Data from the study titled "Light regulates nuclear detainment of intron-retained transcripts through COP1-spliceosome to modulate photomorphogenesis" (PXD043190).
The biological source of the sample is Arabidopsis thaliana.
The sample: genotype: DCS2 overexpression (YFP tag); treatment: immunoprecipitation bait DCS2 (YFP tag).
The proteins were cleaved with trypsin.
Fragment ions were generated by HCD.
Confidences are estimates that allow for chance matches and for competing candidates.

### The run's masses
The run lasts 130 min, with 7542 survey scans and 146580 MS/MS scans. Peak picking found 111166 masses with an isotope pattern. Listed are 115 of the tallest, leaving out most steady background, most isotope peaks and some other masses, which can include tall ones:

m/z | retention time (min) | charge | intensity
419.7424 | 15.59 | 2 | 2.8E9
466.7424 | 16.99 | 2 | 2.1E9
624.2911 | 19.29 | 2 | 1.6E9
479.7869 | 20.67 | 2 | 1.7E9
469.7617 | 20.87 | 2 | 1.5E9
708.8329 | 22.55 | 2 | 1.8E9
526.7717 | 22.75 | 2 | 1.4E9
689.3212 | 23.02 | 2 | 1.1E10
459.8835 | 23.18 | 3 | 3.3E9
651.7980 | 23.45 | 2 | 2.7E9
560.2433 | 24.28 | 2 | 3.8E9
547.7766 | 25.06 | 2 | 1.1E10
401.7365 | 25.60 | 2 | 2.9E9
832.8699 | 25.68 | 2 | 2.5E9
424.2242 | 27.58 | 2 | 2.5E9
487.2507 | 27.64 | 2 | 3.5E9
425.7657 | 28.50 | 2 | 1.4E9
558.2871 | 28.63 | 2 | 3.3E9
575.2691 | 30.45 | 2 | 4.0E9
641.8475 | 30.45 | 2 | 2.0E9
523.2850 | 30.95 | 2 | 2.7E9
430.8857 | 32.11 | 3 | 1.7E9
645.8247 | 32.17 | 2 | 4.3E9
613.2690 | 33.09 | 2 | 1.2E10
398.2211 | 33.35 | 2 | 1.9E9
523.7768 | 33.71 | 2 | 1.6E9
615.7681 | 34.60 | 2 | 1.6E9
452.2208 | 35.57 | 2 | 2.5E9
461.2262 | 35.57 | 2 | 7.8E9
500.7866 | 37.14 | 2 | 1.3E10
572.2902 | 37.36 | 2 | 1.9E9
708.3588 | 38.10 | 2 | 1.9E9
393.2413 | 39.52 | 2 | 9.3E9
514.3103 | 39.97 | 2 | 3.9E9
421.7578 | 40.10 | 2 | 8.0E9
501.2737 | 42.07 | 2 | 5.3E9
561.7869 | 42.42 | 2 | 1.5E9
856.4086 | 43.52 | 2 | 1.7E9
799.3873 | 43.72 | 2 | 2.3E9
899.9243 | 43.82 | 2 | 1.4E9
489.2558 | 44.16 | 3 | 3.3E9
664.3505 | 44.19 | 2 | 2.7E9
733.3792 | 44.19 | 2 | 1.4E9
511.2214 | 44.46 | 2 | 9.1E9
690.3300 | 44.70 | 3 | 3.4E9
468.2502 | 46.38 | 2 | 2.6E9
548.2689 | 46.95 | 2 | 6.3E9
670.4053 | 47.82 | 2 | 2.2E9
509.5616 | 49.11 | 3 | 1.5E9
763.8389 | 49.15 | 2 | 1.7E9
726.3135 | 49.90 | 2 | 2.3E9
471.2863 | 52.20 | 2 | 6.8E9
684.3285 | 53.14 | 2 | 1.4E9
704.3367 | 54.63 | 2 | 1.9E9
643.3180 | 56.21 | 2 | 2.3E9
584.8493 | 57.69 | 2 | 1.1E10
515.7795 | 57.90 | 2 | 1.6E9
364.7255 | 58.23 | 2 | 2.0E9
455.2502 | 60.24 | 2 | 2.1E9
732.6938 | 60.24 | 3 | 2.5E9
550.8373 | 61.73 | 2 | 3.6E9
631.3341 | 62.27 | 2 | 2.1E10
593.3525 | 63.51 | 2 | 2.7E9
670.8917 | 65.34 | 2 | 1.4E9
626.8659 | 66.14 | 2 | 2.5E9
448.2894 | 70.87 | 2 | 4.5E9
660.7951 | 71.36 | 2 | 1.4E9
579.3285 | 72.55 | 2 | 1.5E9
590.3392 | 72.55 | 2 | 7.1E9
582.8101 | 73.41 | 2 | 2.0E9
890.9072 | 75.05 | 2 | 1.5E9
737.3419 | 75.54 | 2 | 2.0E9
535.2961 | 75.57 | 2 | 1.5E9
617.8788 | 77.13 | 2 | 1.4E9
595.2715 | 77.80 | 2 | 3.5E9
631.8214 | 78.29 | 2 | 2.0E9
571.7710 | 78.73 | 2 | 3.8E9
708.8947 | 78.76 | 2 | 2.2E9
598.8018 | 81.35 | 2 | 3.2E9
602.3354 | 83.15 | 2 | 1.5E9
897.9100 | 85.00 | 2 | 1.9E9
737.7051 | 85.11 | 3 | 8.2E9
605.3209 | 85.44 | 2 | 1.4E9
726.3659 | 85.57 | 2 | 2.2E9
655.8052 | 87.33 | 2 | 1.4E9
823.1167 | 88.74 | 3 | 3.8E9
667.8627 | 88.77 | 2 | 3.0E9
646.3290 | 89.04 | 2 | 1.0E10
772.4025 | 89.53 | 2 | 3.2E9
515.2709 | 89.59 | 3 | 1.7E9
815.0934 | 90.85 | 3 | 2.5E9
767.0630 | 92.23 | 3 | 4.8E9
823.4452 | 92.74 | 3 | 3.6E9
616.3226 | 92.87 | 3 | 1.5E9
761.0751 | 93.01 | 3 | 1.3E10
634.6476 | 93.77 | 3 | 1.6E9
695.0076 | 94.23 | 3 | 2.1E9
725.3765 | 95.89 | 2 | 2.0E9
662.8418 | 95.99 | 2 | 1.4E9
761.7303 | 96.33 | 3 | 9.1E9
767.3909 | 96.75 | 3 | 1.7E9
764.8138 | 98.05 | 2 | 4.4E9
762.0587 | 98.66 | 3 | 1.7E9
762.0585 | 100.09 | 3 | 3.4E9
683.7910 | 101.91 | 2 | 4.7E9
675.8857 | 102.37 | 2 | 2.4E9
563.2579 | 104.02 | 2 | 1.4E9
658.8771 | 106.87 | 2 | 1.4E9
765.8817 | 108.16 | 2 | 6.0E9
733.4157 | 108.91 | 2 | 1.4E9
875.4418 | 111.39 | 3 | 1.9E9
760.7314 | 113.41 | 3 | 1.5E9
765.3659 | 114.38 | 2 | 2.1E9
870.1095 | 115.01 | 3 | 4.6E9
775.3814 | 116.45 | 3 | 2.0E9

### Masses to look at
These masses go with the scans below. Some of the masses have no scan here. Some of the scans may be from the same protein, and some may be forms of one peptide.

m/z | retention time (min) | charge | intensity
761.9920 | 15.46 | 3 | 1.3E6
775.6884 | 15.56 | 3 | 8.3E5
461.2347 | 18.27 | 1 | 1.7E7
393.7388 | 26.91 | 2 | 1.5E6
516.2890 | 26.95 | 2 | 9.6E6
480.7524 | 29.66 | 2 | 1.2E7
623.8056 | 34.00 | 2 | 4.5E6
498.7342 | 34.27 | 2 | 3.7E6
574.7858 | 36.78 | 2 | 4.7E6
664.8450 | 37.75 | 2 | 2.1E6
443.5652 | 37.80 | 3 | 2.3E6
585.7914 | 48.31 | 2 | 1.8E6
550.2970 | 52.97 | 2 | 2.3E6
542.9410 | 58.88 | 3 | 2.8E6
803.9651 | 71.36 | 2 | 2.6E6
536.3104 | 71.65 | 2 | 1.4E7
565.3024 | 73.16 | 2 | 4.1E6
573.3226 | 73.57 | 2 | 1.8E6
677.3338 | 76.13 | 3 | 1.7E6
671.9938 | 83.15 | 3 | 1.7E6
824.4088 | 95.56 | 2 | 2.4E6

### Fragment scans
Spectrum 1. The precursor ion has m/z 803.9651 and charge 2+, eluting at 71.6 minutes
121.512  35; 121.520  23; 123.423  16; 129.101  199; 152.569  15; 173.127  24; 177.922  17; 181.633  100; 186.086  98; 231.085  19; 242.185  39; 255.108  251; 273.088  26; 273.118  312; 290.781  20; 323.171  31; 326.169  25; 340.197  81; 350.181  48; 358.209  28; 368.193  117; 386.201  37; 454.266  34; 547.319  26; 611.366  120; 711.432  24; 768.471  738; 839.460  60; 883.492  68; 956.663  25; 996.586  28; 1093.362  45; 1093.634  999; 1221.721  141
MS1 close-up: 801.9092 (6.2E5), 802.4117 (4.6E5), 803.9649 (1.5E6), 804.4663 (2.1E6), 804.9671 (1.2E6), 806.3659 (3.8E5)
Matched peaks: 186.086 (b2) | 242.185 (IK internal) | 255.108 (b3-H2O) | 273.118 (b3) | 326.169 (PLD internal) | 358.209 (a4) | 368.193 (b4-H2O) | 386.201 (b4) | 454.266 (KPLD internal) | 547.319 (y10^2) | 611.366 (y11^2) | 768.471 (y7) | 839.460 (b8) | 883.492 (y8) | 996.586 (y9) | 1093.634 (y10) | 1221.721 (y11)
Match: ANSIKPLDPIVLGNR, 99%
Source protein: Zinc finger (C3HC4-type RING finger) family protein (IAP1, F4ICB5)

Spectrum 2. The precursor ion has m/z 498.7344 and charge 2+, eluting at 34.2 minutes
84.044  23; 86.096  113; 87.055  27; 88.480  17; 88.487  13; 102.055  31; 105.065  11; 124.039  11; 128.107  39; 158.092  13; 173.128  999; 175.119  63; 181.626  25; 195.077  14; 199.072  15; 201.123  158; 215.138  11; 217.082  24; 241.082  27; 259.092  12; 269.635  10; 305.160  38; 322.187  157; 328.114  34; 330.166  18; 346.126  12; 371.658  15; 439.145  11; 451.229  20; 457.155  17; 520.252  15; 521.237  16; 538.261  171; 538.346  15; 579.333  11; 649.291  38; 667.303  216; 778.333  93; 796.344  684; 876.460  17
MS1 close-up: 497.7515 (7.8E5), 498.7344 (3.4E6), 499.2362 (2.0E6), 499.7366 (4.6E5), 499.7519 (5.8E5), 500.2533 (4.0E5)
Matched peaks: 84.044 (immonium E-H2O) | 86.096 (immonium L/I) | 102.055 (immonium E) | 158.092 (y1-NH3) | 173.128 (a2) | 175.119 (y1) | 199.072 (ES-H2O internal) | 201.123 (b2) | 217.082 (ES internal) | 241.082 (EE-H2O internal) | 259.092 (EE internal) | 269.635 (y4^2) | 305.160 (y2-NH3) | 322.187 (y2) | 328.114 (EES-H2O internal) | 330.166 (b3) | 346.126 (EES internal) | 451.229 (y3) | 520.252 (y4-H2O) | 521.237 (y4-NH3) | 538.261 (y4) | 649.291 (y5-H2O) | 667.303 (y5) | 778.333 (y6-H2O) | 796.344 (y6)
Match: SIEESEFR, 99%
Source protein: Ubiquitin C-terminal hydrolase 13 (UBP13, Q84WU2)

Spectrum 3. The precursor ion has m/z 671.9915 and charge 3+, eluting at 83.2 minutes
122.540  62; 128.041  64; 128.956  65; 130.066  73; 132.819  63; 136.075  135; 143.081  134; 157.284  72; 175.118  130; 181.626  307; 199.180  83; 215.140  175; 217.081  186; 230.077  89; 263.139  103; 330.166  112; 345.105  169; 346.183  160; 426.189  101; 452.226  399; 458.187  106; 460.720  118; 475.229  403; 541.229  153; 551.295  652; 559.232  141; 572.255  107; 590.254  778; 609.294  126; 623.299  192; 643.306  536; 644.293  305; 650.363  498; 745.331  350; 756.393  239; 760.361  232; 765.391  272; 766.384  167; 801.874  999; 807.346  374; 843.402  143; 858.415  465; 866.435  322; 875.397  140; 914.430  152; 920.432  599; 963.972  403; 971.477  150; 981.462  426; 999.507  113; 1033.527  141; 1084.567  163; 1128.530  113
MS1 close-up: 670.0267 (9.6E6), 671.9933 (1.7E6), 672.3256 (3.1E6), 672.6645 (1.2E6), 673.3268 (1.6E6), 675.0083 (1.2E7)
Matched peaks: 136.075 (immonium Y) | 175.118 (y1) | 330.166 (LDT internal) | 452.226 (y3) | 460.720 (b8^2) | 551.295 (y4) | 650.363 (y5) | 765.391 (y6) | 807.346 (b7) | 866.435 (y7) | 920.432 (b8) | 963.972 (y16^2) | 981.462 (y8)
Match: SMGRPDYLLDTDVVYNR, 99%
Source protein: Ubiquitin C-terminal hydrolase 13 (UBP13, Q84WU2)

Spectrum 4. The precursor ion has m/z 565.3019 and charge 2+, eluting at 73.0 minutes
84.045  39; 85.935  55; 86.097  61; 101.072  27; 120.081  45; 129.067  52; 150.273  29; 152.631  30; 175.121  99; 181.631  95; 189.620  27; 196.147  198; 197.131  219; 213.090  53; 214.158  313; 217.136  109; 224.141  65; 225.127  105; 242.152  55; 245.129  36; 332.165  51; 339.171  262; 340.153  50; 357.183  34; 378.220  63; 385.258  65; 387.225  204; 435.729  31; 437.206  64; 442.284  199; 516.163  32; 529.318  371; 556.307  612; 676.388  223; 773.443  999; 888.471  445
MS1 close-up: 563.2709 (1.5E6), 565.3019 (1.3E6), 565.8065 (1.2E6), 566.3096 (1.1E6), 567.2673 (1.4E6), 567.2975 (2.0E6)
Matched peaks: 84.045 (immonium Q-NH3) | 86.097 (immonium L/I) | 101.072 (a1) | 120.081 (immonium F) | 175.121 (y1) | 213.090 (DP internal) | 214.158 (a2) | 224.141 (b2-H2O) | 225.127 (b2-NH3) | 242.152 (b2) | 332.165 (PFS internal) | 339.171 (b3-H2O) | 340.153 (b3-NH3) | 357.183 (b3) | 378.220 (y7-H2O^2) | 385.258 (y3) | 387.225 (y7^2) | 435.729 (y8-H2O^2) | 437.206 (b4-NH3) | 442.284 (y4) | 529.318 (y5) | 556.307 (parent-H2O^2) | 676.388 (y6) | 773.443 (y7) | 888.471 (y8)
Match: QIDPFSGPLR, 99%
Source protein: Zinc finger (C3HC4-type RING finger) family protein (IAP1, F4ICB5)

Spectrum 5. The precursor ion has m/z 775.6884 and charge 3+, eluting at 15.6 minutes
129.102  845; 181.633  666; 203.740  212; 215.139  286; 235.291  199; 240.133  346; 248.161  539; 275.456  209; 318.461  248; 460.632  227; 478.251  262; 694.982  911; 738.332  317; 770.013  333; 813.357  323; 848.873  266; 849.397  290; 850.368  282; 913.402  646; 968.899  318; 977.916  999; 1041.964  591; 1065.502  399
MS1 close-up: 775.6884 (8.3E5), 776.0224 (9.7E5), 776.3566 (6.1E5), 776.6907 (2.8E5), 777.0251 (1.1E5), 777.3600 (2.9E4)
Matched peaks: 129.102 (y1-H2O) | 215.139 (a2) | 248.161 (y2) | 478.251 (y4) | 694.982 (y18^3) | 738.332 (b13^2) | 770.013 (parent-NH3^3) | 813.357 (y14^2) | 848.873 (y15^2) | 850.368 (y7) | 913.402 (y16^2) | 968.899 (y17-H2O^2) | 977.916 (y17^2) | 1041.964 (y18^2) | 1065.502 (y9)
Match: IEKEEASSQEESKENETETK, 90%
Source protein: Uncharacterized protein (At2g22795, F4IKG5)

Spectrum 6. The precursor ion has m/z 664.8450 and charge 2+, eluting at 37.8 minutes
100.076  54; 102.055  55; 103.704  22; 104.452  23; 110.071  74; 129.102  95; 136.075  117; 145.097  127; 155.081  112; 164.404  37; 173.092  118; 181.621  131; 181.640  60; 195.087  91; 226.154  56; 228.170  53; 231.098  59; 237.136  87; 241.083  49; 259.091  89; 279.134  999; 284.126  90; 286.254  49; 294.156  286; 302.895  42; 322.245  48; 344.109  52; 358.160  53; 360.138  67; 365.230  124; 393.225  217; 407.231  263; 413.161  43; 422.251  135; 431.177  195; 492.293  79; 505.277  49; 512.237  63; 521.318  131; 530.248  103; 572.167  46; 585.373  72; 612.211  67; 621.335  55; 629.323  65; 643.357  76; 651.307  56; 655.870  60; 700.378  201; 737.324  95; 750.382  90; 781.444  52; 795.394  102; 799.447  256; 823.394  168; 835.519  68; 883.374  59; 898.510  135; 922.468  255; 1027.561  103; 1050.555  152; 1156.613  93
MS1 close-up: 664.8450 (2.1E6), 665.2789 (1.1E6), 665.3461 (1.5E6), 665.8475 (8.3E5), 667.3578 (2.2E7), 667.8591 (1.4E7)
Matched peaks: 102.055 (immonium E) | 110.071 (immonium H) | 136.075 (immonium Y) | 145.097 (a2) | 155.081 (b2-H2O) | 173.092 (b2) | 195.087 (GH internal) | 226.154 (KP internal) | 228.170 (VK internal) | 231.098 (TE internal) | 237.136 (HV internal) | 241.083 (EE-H2O internal) | 259.091 (EE internal) | 279.134 (y2) | 284.126 (b3-H2O) | 294.156 (VGH internal) | 358.160 (EEV internal) | 360.138 (TEE internal) | 365.230 (HVK internal) | 393.225 (VVGH internal) | 407.231 (y3) | 413.161 (b4-H2O) | 422.251 (GHVK internal) | 431.177 (b4) | 505.277 (y9-H2O^2) | 512.237 (b5-H2O) | 530.248 (b5) | 629.323 (b6) | 643.357 (y5) | 700.378 (y6) | 799.447 (y7) | 823.394 (b8) | 898.510 (y8) | 922.468 (b9) | 1027.561 (y9) | 1050.555 (b10) | 1156.613 (y10)
Match: ATEEVVGHVKPY, 99%
Source protein: Acetylornithine deacetylase (At4g17830, Q9C5C4)

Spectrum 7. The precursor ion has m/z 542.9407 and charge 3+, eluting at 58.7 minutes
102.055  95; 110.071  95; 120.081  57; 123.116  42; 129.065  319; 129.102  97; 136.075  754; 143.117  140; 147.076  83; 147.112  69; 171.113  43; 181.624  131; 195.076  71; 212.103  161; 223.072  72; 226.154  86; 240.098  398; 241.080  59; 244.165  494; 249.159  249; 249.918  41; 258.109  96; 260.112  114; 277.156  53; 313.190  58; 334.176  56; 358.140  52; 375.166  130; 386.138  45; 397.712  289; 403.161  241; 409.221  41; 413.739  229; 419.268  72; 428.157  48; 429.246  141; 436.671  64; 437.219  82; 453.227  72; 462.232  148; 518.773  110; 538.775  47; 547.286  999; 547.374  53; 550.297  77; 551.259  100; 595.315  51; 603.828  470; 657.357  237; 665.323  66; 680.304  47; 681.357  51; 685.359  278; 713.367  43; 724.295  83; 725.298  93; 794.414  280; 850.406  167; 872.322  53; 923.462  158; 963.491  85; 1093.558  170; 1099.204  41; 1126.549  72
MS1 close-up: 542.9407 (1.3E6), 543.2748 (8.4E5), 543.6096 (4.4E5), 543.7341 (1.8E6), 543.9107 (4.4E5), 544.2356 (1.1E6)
Matched peaks: 102.055 (a1) | 110.071 (immonium H) | 129.102 (y1-H2O) | 136.075 (immonium Y) | 143.117 (LG-CO internal) | 147.112 (y1) | 171.113 (LG internal) | 226.154 (y2-H2O) | 240.098 (b2-H2O) | 241.080 (b2-NH3) | 244.165 (y2) | 249.159 (YL-CO internal) | 258.109 (b2) | 277.156 (YL internal) | 334.176 (YLG internal) | 397.712 (y7^2) | 403.161 (b3-H2O) | 429.246 (y4) | 453.227 (y8-H2O^2) | 462.232 (y8^2) | 518.773 (y9^2) | 538.775 (y10-NH3^2) | 547.286 (y10^2) | 595.315 (y11-NH3^2) | 603.828 (y11^2) | 657.357 (y6) | 685.359 (y12^2) | 794.414 (y7) | 923.462 (y8) | 1093.558 (y10)
Match: EQYLGLEHIDNAPK, 99%
Source protein: Ubiquitin C-terminal hydrolase 13 (UBP13, Q84WU2)

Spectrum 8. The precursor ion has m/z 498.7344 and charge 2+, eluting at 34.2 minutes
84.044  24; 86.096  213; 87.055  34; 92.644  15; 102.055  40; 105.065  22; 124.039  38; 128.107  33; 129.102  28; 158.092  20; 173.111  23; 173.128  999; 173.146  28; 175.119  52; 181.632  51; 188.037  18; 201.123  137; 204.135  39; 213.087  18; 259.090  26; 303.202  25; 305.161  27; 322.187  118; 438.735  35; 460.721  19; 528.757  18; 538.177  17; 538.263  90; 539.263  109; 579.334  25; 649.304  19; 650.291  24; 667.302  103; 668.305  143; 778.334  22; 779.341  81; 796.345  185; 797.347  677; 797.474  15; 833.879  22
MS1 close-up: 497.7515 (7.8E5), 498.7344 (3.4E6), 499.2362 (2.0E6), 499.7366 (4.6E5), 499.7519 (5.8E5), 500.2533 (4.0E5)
Same precursor as scan 2 and at about the same time. Recurring here: that scan's b2, y1, y2, y4, y5 and y6.
Matched peaks: 84.044 (immonium E-H2O) | 86.096 (immonium L/I) | 102.055 (immonium E) | 158.092 (y1-NH3) | 173.128 (a2) | 175.119 (y1) | 201.123 (b2) | 259.090 (EE internal) | 305.161 (y2-NH3) | 322.187 (y2) | 538.263 (y4) | 667.302 (y5) | 778.334 (y6-H2O) | 796.345 (y6)
Match: SIEESEFR, 99%
Source protein: Ubiquitin C-terminal hydrolase 13 (UBP13, Q84WU2)

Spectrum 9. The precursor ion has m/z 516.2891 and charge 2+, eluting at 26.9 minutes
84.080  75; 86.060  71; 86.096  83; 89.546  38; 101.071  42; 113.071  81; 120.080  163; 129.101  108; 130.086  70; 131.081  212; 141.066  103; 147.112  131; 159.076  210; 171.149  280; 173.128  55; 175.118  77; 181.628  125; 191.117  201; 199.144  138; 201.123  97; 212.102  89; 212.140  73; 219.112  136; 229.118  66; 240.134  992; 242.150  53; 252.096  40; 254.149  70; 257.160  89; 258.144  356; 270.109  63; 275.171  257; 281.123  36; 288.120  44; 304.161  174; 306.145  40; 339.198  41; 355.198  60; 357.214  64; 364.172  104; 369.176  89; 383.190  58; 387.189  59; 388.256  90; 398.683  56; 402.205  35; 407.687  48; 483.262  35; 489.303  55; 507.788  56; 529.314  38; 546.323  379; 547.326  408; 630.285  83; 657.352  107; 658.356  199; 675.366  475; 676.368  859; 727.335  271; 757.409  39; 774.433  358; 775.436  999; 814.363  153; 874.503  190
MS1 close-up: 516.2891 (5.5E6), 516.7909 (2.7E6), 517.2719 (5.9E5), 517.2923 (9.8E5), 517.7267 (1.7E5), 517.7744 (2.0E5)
Matched peaks: 84.080 (immonium K-NH3) | 86.096 (immonium L/I) | 101.071 (immonium Q) | 129.101 (y1-H2O) | 130.086 (y1-NH3) | 131.081 (a2) | 141.066 (b2-H2O) | 147.112 (y1) | 159.076 (b2) | 240.134 (b3-H2O) | 257.160 (y2-H2O) | 258.144 (b3) | 270.109 (EGT-H2O internal) | 275.171 (y2) | 288.120 (EGT internal) | 339.198 (b4-H2O) | 357.214 (b4) | 387.189 (VEGT internal) | 388.256 (y3) | 489.303 (y4) | 546.323 (y5) | 657.352 (y6-H2O) | 675.366 (y6) | 757.409 (b8) | 774.433 (y7)
Match: GTVVEGTIQK, 99%
Source protein: Ubiquitin C-terminal hydrolase 13 (UBP13, Q84WU2)

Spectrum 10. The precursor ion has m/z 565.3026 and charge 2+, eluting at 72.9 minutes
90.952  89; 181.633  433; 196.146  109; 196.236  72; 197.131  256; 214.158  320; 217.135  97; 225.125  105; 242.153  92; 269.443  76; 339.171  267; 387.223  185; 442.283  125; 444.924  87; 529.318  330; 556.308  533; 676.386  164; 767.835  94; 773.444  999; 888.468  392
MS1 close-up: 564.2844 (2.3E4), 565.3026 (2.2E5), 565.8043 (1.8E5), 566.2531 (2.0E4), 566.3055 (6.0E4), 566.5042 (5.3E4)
The same precursor as scan 4 and at about the same time. The peaks in common include that scan's b2, y4, y5, y6, y7, y7^2 and y8.
Matched peaks: 214.158 (a2) | 225.125 (b2-NH3) | 242.153 (b2) | 339.171 (b3-H2O) | 387.223 (y7^2) | 442.283 (y4) | 529.318 (y5) | 556.308 (parent-H2O^2) | 676.386 (y6) | 773.444 (y7) | 888.468 (y8)
Match: QIDPFSGPLR, 99%
Source protein: Zinc finger (C3HC4-type RING finger) family protein (IAP1, F4ICB5)

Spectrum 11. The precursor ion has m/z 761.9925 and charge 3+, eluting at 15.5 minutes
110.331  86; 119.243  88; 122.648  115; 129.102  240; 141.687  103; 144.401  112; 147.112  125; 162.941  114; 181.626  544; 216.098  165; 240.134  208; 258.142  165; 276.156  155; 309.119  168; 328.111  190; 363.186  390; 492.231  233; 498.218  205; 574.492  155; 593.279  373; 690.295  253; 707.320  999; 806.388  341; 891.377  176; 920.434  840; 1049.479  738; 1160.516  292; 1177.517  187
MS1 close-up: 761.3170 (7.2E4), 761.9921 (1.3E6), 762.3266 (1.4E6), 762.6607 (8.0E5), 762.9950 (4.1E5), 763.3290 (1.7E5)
Matched peaks: 129.102 (y1-H2O) | 147.112 (y1) | 216.098 (SQ internal) | 240.134 (b2-H2O) | 258.142 (b2) | 276.156 (y2) | 363.186 (y3) | 492.231 (y4) | 498.218 (b4-H2O) | 593.279 (y5) | 690.295 (b6) | 707.320 (y6) | 806.388 (y7) | 891.377 (b8) | 920.434 (y8) | 1049.479 (y9) | 1160.516 (y10-NH3) | 1177.517 (y10)
Match: EKEESSSNESQENVNTESEK, 99%
Source protein: Uncharacterized protein (At2g22795, F4IKG5)

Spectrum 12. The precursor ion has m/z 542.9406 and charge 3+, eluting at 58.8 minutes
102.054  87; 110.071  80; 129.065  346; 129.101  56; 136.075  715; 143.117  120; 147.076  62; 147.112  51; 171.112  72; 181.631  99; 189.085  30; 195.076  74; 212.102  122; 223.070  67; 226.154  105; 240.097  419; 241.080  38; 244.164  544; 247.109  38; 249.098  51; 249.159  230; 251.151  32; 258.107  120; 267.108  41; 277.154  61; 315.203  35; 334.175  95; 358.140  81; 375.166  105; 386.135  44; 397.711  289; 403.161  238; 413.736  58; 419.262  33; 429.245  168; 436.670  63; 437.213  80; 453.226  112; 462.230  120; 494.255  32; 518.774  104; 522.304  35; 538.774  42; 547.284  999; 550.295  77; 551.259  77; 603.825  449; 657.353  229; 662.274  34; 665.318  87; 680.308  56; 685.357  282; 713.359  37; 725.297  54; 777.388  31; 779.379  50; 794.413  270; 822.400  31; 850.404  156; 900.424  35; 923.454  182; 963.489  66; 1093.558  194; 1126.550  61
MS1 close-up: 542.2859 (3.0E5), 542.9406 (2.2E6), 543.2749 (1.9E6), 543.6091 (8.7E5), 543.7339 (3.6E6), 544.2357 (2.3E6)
The same precursor as scan 7 and at about the same time. Shared peaks include that scan's y7^2, y8, y8^2, y9^2, y10, y10^2, y11^2 and y12^2.
Matched peaks: 102.054 (a1) | 110.071 (immonium H) | 129.101 (y1-H2O) | 136.075 (immonium Y) | 143.117 (LG-CO internal) | 147.112 (y1) | 171.112 (LG internal) | 226.154 (y2-H2O) | 240.097 (b2-H2O) | 241.080 (b2-NH3) | 244.164 (y2) | 249.098 (EH-H2O internal) | 249.159 (YL-CO internal) | 251.151 (HI internal) | 258.107 (b2) | 267.108 (EH internal) | 277.154 (YL internal) | 315.203 (y3) | 334.175 (YLG internal) | 397.711 (y7^2) | 403.161 (b3-H2O) | 429.245 (y4) | 437.213 (GLEH internal) | 453.226 (y8-H2O^2) | 462.230 (y8^2) | 518.774 (y9^2) | 538.774 (y10-NH3^2) | 547.284 (y10^2) | 603.825 (y11^2) | 657.353 (y6) | 685.357 (y12^2) | 777.388 (y7-NH3) | 794.413 (y7) | 923.454 (y8) | 1093.558 (y10)
Match: EQYLGLEHIDNAPK, 99%
Source protein: Ubiquitin C-terminal hydrolase 13 (UBP13, Q84WU2)

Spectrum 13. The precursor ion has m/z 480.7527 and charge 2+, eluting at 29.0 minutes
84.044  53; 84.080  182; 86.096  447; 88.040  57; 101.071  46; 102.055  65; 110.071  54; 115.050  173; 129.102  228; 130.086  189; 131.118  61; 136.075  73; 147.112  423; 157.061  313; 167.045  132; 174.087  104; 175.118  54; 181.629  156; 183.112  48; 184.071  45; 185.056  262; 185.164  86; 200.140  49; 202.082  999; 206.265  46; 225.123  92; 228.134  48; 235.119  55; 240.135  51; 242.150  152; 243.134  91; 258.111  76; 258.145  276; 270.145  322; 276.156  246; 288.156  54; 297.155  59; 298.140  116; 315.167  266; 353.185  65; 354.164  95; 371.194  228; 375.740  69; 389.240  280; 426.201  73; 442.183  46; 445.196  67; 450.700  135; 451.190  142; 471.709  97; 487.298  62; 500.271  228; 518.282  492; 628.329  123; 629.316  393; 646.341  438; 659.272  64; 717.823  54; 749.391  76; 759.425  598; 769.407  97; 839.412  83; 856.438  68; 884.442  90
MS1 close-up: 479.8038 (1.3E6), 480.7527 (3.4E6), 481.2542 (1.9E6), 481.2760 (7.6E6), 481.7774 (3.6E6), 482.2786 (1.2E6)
Matched peaks: 84.044 (immonium E-H2O) | 84.080 (immonium K-NH3) | 86.096 (immonium L/I) | 101.071 (immonium Q) | 102.055 (immonium E) | 129.102 (y1-H2O) | 130.086 (y1-NH3) | 147.112 (y1) | 174.087 (a2) | 184.071 (b2-H2O) | 185.056 (b2-NH3) | 200.140 (NL-CO internal) | 202.082 (b2) | 225.123 (EL-H2O internal) | 228.134 (NL internal) | 242.150 (LQ internal) | 243.134 (EL internal) | 258.111 (QE internal) | 258.145 (y2-H2O) | 276.156 (y2) | 297.155 (b3-H2O) | 298.140 (b3-NH3) | 315.167 (b3) | 353.185 (LQE-H2O internal) | 371.194 (LQE internal) | 389.240 (y3) | 426.201 (b4-NH3) | 500.271 (y4-H2O) | 518.282 (y4) | 628.329 (y5-H2O) | 629.316 (y5-NH3) | 646.341 (y5) | 759.425 (y6) | 856.438 (y7-NH3)
Match: SNLQELEK, 99%
Source protein: Zinc finger (C3HC4-type RING finger) family protein (IAP1, F4ICB5)

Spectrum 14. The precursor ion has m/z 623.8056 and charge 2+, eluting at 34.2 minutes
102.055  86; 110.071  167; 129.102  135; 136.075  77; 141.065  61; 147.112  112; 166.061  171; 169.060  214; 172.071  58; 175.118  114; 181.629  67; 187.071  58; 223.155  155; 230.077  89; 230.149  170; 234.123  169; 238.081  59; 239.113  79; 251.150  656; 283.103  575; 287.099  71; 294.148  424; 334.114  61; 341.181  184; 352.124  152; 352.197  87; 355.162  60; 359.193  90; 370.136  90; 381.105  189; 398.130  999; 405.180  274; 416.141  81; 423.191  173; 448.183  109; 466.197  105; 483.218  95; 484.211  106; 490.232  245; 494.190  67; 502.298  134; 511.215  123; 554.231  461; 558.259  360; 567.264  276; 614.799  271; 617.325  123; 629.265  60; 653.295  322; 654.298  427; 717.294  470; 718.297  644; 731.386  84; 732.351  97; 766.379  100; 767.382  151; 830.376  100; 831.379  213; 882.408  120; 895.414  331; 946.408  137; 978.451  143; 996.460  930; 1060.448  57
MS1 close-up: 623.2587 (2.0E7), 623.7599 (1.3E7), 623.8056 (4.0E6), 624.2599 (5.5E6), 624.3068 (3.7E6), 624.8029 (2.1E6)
Matched peaks: 102.055 (immonium E) | 110.071 (immonium H) | 136.075 (immonium Y) | 175.118 (y1) | 223.155 (a2) | 251.150 (b2) | 352.197 (b3) | 502.298 (y4) | 558.259 (y9-H2O^2) | 567.264 (y9^2) | 614.799 (parent-H2O^2) | 617.325 (y5) | 732.351 (y6) | 895.414 (y7) | 978.451 (y8-H2O) | 996.460 (y8)
Match: LHTYDDVVER, 99%
Source protein: Ubiquitin C-terminal hydrolase 13 (UBP13, Q84WU2)

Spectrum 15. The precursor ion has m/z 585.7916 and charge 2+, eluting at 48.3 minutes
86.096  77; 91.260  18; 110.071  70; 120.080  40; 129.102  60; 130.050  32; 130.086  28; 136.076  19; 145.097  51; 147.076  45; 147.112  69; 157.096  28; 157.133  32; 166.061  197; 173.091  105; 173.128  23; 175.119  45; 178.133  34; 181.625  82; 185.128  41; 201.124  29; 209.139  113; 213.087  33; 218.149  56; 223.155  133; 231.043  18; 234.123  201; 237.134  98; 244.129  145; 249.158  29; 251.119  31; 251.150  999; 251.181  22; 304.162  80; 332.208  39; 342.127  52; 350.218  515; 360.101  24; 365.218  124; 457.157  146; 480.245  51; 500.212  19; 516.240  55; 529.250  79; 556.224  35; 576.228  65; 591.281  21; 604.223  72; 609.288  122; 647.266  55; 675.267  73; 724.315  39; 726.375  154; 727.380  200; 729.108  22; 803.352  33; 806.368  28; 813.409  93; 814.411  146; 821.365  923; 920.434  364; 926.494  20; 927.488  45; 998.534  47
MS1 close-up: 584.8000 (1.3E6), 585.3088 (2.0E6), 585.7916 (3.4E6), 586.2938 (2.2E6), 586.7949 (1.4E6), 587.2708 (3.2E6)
Matched peaks: 86.096 (immonium L/I) | 110.071 (immonium H) | 120.080 (immonium F) | 129.102 (y1-H2O) | 130.086 (y1-NH3) | 147.112 (y1) | 201.124 (y2-NH3) | 209.139 (HV-CO internal) | 213.087 (PD internal) | 218.149 (y2) | 223.155 (a2) | 237.134 (HV internal) | 251.150 (b2) | 332.208 (b3-H2O) | 342.127 (PDE internal) | 350.218 (b3) | 360.101 (DED internal) | 365.218 (y3) | 457.157 (PDED internal) | 480.245 (y4) | 529.250 (y9^2) | 591.281 (y5-H2O) | 604.223 (PDEDF internal) | 609.288 (y5) | 724.315 (y6) | 803.352 (y7-H2O) | 806.368 (b7) | 821.365 (y7) | 920.434 (y8)
Match: LHVPDEDFAK, 99%
Source protein: Ubiquitin C-terminal hydrolase 13 (UBP13, Q84WU2)

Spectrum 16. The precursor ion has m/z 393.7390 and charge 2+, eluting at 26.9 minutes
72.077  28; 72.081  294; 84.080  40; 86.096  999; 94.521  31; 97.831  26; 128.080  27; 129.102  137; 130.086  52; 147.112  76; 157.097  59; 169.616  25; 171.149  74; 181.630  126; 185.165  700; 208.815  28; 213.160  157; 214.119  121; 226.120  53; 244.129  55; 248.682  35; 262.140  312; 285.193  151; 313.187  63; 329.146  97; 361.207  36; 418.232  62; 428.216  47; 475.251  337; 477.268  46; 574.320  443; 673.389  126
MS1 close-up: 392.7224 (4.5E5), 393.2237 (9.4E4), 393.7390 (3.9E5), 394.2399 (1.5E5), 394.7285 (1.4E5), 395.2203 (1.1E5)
Matched peaks: 72.081 (immonium V) | 84.080 (immonium K-NH3) | 86.096 (immonium L/I) | 129.102 (y1-H2O) | 130.086 (y1-NH3) | 147.112 (y1) | 157.097 (VG internal) | 185.165 (a2) | 213.160 (b2) | 214.119 (VGG internal) | 244.129 (y2-H2O) | 262.140 (y2) | 313.187 (VVGG internal) | 329.146 (GGVD internal) | 361.207 (y3) | 418.232 (y4) | 475.251 (y5) | 574.320 (y6) | 673.389 (y7)
Match: IVVGGVDK, 99%
Source protein: Uncharacterized protein (At2g22795, F4IKG5)

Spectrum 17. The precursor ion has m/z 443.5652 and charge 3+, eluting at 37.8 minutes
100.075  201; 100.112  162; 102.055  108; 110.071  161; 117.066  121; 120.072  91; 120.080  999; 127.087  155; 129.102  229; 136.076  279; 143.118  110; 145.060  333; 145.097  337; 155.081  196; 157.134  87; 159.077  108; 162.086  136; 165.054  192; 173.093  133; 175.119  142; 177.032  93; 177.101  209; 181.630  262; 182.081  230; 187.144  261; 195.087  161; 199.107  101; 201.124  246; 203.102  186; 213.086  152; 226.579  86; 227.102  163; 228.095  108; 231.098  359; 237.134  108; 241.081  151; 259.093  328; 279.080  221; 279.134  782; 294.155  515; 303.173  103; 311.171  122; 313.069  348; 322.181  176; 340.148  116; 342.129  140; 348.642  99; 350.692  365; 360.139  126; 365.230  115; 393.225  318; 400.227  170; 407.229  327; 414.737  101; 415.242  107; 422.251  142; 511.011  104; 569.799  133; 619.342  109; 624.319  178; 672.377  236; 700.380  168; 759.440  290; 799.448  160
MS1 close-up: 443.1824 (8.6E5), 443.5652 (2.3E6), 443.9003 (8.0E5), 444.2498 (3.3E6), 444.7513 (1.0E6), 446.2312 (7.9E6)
Same neutral mass as scan 6, at another charge and at about the same time. Shared peaks include that scan's b2, y2, y3, y6 and y7.
Matched peaks: 102.055 (immonium E) | 110.071 (immonium H) | 136.076 (immonium Y) | 145.097 (a2) | 155.081 (b2-H2O) | 173.093 (b2) | 182.081 (y1) | 279.134 (y2) | 294.155 (VGH internal) | 322.181 (y5^2) | 342.129 (TEE-H2O internal) | 350.692 (y6^2) | 360.139 (TEE internal) | 365.230 (HVK internal) | 393.225 (VVGH internal) | 400.227 (y7^2) | 407.229 (y3) | 422.251 (GHVK internal) | 569.799 (y10-H2O^2) | 700.380 (y6) | 799.448 (y7)
Match: ATEEVVGHVKPY, 99%
Source protein: Acetylornithine deacetylase (At4g17830, Q9C5C4)

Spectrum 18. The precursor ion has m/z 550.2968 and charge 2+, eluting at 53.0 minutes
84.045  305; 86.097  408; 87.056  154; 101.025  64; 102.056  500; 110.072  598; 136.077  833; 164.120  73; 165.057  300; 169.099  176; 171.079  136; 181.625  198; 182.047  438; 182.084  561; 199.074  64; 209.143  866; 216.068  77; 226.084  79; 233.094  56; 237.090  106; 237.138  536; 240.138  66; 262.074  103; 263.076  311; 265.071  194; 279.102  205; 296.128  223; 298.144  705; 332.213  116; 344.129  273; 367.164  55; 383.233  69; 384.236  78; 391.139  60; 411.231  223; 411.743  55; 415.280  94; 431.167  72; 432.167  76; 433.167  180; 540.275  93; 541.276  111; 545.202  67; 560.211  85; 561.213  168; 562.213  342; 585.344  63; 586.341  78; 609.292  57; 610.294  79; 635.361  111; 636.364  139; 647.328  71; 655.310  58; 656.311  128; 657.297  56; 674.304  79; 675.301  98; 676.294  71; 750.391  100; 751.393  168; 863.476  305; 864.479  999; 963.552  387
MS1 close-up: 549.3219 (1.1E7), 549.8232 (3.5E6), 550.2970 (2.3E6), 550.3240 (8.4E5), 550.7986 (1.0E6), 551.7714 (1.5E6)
Matched peaks: 86.097 (immonium L/I) | 110.072 (immonium H) | 136.077 (immonium Y) | 182.084 (y1) | 209.143 (a2) | 237.138 (b2) | 332.213 (b3-H2O) | 635.361 (y5) | 750.391 (y6) | 863.476 (y7)
Match: HVLDSLRPY, 99%
Source protein: Acetylornithine deacetylase (At4g17830, Q9C5C4)

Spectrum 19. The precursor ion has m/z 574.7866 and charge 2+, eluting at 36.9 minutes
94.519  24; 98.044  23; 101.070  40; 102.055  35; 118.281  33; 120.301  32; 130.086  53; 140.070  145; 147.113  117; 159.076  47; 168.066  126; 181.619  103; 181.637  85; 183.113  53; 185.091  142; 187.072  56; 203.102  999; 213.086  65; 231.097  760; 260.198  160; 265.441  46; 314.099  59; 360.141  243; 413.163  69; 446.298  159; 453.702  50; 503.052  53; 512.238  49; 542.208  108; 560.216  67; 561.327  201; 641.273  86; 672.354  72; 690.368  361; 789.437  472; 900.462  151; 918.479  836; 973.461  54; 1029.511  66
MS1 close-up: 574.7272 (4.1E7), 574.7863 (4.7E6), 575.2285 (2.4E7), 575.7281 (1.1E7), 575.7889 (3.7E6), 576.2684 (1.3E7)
Matched peaks: 102.055 (immonium E) | 130.086 (y1-NH3) | 147.113 (y1) | 203.102 (a2) | 213.086 (b2-H2O) | 231.097 (b2) | 260.198 (y2) | 360.141 (b3) | 446.298 (y4) | 561.327 (y5) | 672.354 (y6-H2O) | 690.368 (y6) | 789.437 (y7) | 900.462 (y8-H2O) | 918.479 (y8) | 1029.511 (y9-H2O)
Match: TEEVEDSVIK, 99%
Source protein: Uncharacterized protein (At2g22795, F4IKG5)

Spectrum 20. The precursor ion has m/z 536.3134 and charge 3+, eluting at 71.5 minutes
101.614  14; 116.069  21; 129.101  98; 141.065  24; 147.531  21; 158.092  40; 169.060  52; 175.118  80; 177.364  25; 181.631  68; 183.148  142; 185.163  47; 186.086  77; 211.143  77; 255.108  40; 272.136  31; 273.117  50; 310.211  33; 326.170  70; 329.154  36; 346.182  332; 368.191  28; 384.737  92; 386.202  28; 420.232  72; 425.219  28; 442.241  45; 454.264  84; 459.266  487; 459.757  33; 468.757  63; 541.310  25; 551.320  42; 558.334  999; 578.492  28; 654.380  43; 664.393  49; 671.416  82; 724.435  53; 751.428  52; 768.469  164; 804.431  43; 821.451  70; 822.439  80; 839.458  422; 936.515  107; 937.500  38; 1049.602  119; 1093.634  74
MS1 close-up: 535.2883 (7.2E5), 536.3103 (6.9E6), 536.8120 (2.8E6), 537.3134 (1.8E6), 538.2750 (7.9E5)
The same neutral mass as scan 1, at another charge and at about the same time. Recurring here: that scan's b2, b3, b4, b8, y7 and y10.
Matched peaks: 158.092 (a2) | 169.060 (b2-NH3) | 175.118 (y1) | 183.148 (PL-CO internal) | 186.086 (b2) | 211.143 (PL internal) | 255.108 (b3-H2O) | 272.136 (y2-NH3) | 273.117 (b3) | 310.211 (PIV internal) | 326.170 (PLD internal) | 329.154 (y3-NH3) | 346.182 (y3) | 368.191 (b4-H2O) | 384.737 (y7^2) | 386.202 (b4) | 420.232 (b8^2) | 442.241 (y4-NH3) | 454.264 (KPLD internal) | 459.266 (y4) | 459.757 (b9-H2O^2) | 468.757 (b9^2) | 541.310 (y5-NH3) | 558.334 (y5) | 671.416 (y6) | 724.435 (b7) | 768.469 (y7) | 821.451 (b8-H2O) | 822.439 (b8-NH3) | 839.458 (b8) | 936.515 (b9) | 1049.602 (b10) | 1093.634 (y10)
Match: ANSIKPLDPIVLGNR, 99%
Source protein: Zinc finger (C3HC4-type RING finger) family protein (IAP1, F4ICB5)

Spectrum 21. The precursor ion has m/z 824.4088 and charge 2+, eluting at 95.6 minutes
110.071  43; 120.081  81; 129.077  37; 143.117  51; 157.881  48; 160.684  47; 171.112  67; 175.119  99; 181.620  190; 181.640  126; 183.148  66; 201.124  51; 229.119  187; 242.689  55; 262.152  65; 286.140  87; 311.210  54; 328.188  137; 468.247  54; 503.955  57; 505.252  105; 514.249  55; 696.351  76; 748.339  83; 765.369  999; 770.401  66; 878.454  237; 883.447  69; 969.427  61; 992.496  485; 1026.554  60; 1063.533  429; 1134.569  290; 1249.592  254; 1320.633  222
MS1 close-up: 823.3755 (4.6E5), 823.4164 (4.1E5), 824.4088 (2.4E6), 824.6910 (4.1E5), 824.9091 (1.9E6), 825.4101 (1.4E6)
Matched peaks: 143.117 (VA-CO internal) | 171.112 (VA internal) | 175.119 (y1) | 201.124 (a2) | 229.119 (b2) | 262.152 (y2) | 286.140 (DVA internal) | 328.188 (b3) | 505.252 (y4) | 514.249 (b5) | 748.339 (y6-NH3) | 765.369 (y6) | 878.454 (y7) | 883.447 (b9) | 992.496 (y8) | 1063.533 (y9) | 1134.569 (y10) | 1249.592 (y11) | 1320.633 (y12)
Match: LDVADAANLPYGWSR, 99%
Source protein: Ubiquitin C-terminal hydrolase 13 (UBP13, Q84WU2)

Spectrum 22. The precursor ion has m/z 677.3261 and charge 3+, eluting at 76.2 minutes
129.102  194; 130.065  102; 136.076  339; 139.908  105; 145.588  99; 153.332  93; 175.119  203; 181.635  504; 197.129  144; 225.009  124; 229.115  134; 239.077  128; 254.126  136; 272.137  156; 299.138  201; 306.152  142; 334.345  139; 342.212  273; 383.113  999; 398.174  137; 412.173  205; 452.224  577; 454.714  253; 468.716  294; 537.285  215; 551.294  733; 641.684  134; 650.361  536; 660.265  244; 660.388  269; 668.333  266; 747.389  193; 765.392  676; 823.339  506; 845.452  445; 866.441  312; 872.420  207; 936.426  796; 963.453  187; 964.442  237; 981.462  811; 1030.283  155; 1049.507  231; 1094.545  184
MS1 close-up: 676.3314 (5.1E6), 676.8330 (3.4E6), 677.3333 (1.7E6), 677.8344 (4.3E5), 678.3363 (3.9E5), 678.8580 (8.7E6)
Against scan 3, this peptide measures about 16.00 Da heavier. The peaks in common include scan 3's y1, y3, y4, y5, y6, y7 and y8. Moved by the same mass, divided by the ion's charge: that scan's b7 to 823.339, b8 to 936.426, b8^2 to 468.716.
Matched peaks: 136.076 (immonium Y) | 175.119 (y1) | 272.137 (y2-NH3) | 412.173 (b7^2) | 452.224 (y3) | 468.716 (b8^2) | 551.294 (y4) | 650.361 (y5) | 765.392 (y6) | 823.339 (b7) | 866.441 (y7) | 872.420 (b8-CH4SO) | 936.426 (b8) | 963.453 (y8-H2O) | 964.442 (y8-NH3) | 981.462 (y8) | 1049.507 (b9) | 1094.545 (y9)
Match: SM(ox)GRPDYLLDTDVVYNR, 99%
Source protein: Ubiquitin C-terminal hydrolase 13 (UBP13, Q84WU2)

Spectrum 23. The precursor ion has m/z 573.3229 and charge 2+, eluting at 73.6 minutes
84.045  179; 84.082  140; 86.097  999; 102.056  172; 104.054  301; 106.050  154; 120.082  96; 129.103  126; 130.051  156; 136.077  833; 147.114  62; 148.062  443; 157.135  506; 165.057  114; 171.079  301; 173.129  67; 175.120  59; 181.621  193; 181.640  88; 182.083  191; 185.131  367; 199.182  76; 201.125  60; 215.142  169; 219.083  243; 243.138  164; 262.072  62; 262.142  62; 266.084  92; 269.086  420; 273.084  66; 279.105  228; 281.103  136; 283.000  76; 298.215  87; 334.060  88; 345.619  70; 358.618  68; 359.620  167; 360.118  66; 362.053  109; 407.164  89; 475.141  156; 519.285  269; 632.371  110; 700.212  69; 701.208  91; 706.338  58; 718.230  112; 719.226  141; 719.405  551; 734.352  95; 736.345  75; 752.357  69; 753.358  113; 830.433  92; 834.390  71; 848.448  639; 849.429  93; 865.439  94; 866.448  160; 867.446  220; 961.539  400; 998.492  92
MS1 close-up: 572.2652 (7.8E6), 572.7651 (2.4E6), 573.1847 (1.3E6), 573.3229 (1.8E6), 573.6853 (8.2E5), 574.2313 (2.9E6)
Matched peaks: 84.045 (immonium E-H2O) | 84.082 (immonium K-NH3) | 86.097 (immonium L/I) | 102.056 (immonium E) | 129.103 (y1-H2O) | 147.114 (y1) | 157.135 (a2) | 185.131 (b2) | 262.142 (y2) | 298.215 (b3) | 519.285 (y5) | 632.371 (y6) | 719.405 (y7) | 830.433 (y8-H2O) | 848.448 (y8) | 961.539 (y9)
Match: ALIESIGSLDK, 99%
Source protein: Acetylornithine deacetylase (At4g17830, Q9C5C4)

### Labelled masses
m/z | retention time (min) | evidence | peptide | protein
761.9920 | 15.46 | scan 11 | EKEESSSNESQENVNTESEK | Uncharacterized protein (F4IKG5)
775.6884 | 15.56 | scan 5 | IEKEEASSQEESKENETETK | Uncharacterized protein (F4IKG5)
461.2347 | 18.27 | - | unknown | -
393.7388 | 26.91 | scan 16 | IVVGGVDK | Uncharacterized protein (F4IKG5)
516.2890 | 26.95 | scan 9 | GTVVEGTIQK | UBP13
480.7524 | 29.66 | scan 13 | SNLQELEK | IAP1
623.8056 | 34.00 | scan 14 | LHTYDDVVER | UBP13
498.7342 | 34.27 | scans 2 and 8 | SIEESEFR | UBP13
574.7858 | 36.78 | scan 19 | TEEVEDSVIK | Uncharacterized protein (F4IKG5)
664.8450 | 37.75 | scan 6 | ATEEVVGHVKPY | At4g17830
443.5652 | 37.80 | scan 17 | ATEEVVGHVKPY | At4g17830
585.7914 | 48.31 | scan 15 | LHVPDEDFAK | UBP13
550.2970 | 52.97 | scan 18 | HVLDSLRPY | At4g17830
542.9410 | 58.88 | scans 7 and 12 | EQYLGLEHIDNAPK | UBP13
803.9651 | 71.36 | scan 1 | ANSIKPLDPIVLGNR | IAP1
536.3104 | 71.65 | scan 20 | ANSIKPLDPIVLGNR | IAP1
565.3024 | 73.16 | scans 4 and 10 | QIDPFSGPLR | IAP1
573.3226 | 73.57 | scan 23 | ALIESIGSLDK | At4g17830
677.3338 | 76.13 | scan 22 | SM(ox)GRPDYLLDTDVVYNR | UBP13
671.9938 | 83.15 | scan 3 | SMGRPDYLLDTDVVYNR | UBP13
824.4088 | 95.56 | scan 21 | LDVADAANLPYGWSR | UBP13

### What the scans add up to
- Scans 1, 4, 10, 13 and 20: 3 peptides of Zinc finger (C3HC4-type RING finger) family protein (IAP1, F4ICB5). These scans cover residues 65-79 and 158-175 of its 491 residues.
- Scans 2, 3, 7, 8, 9, 12, 14, 15, 21 and 22: 7 peptides of Ubiquitin C-terminal hydrolase 13 (UBP13, Q84WU2). These scans cover residues 101-115, 298-307, 779-786, 823-832, 1039-1048, 1055-1071 and 1082-1095 of its 1115 residues.
- Scans 5, 11, 16 and 19: 4 peptides of Uncharacterized protein (At2g22795, F4IKG5). These scans cover residues 53-60, 336-345, 547-566 and 624-643 of its 734 residues.
- Scans 6, 17, 18 and 23: 3 peptides of Acetylornithine deacetylase (At4g17830, Q9C5C4). These scans cover residues 7-17, 51-59 and 370-381 of its 440 residues.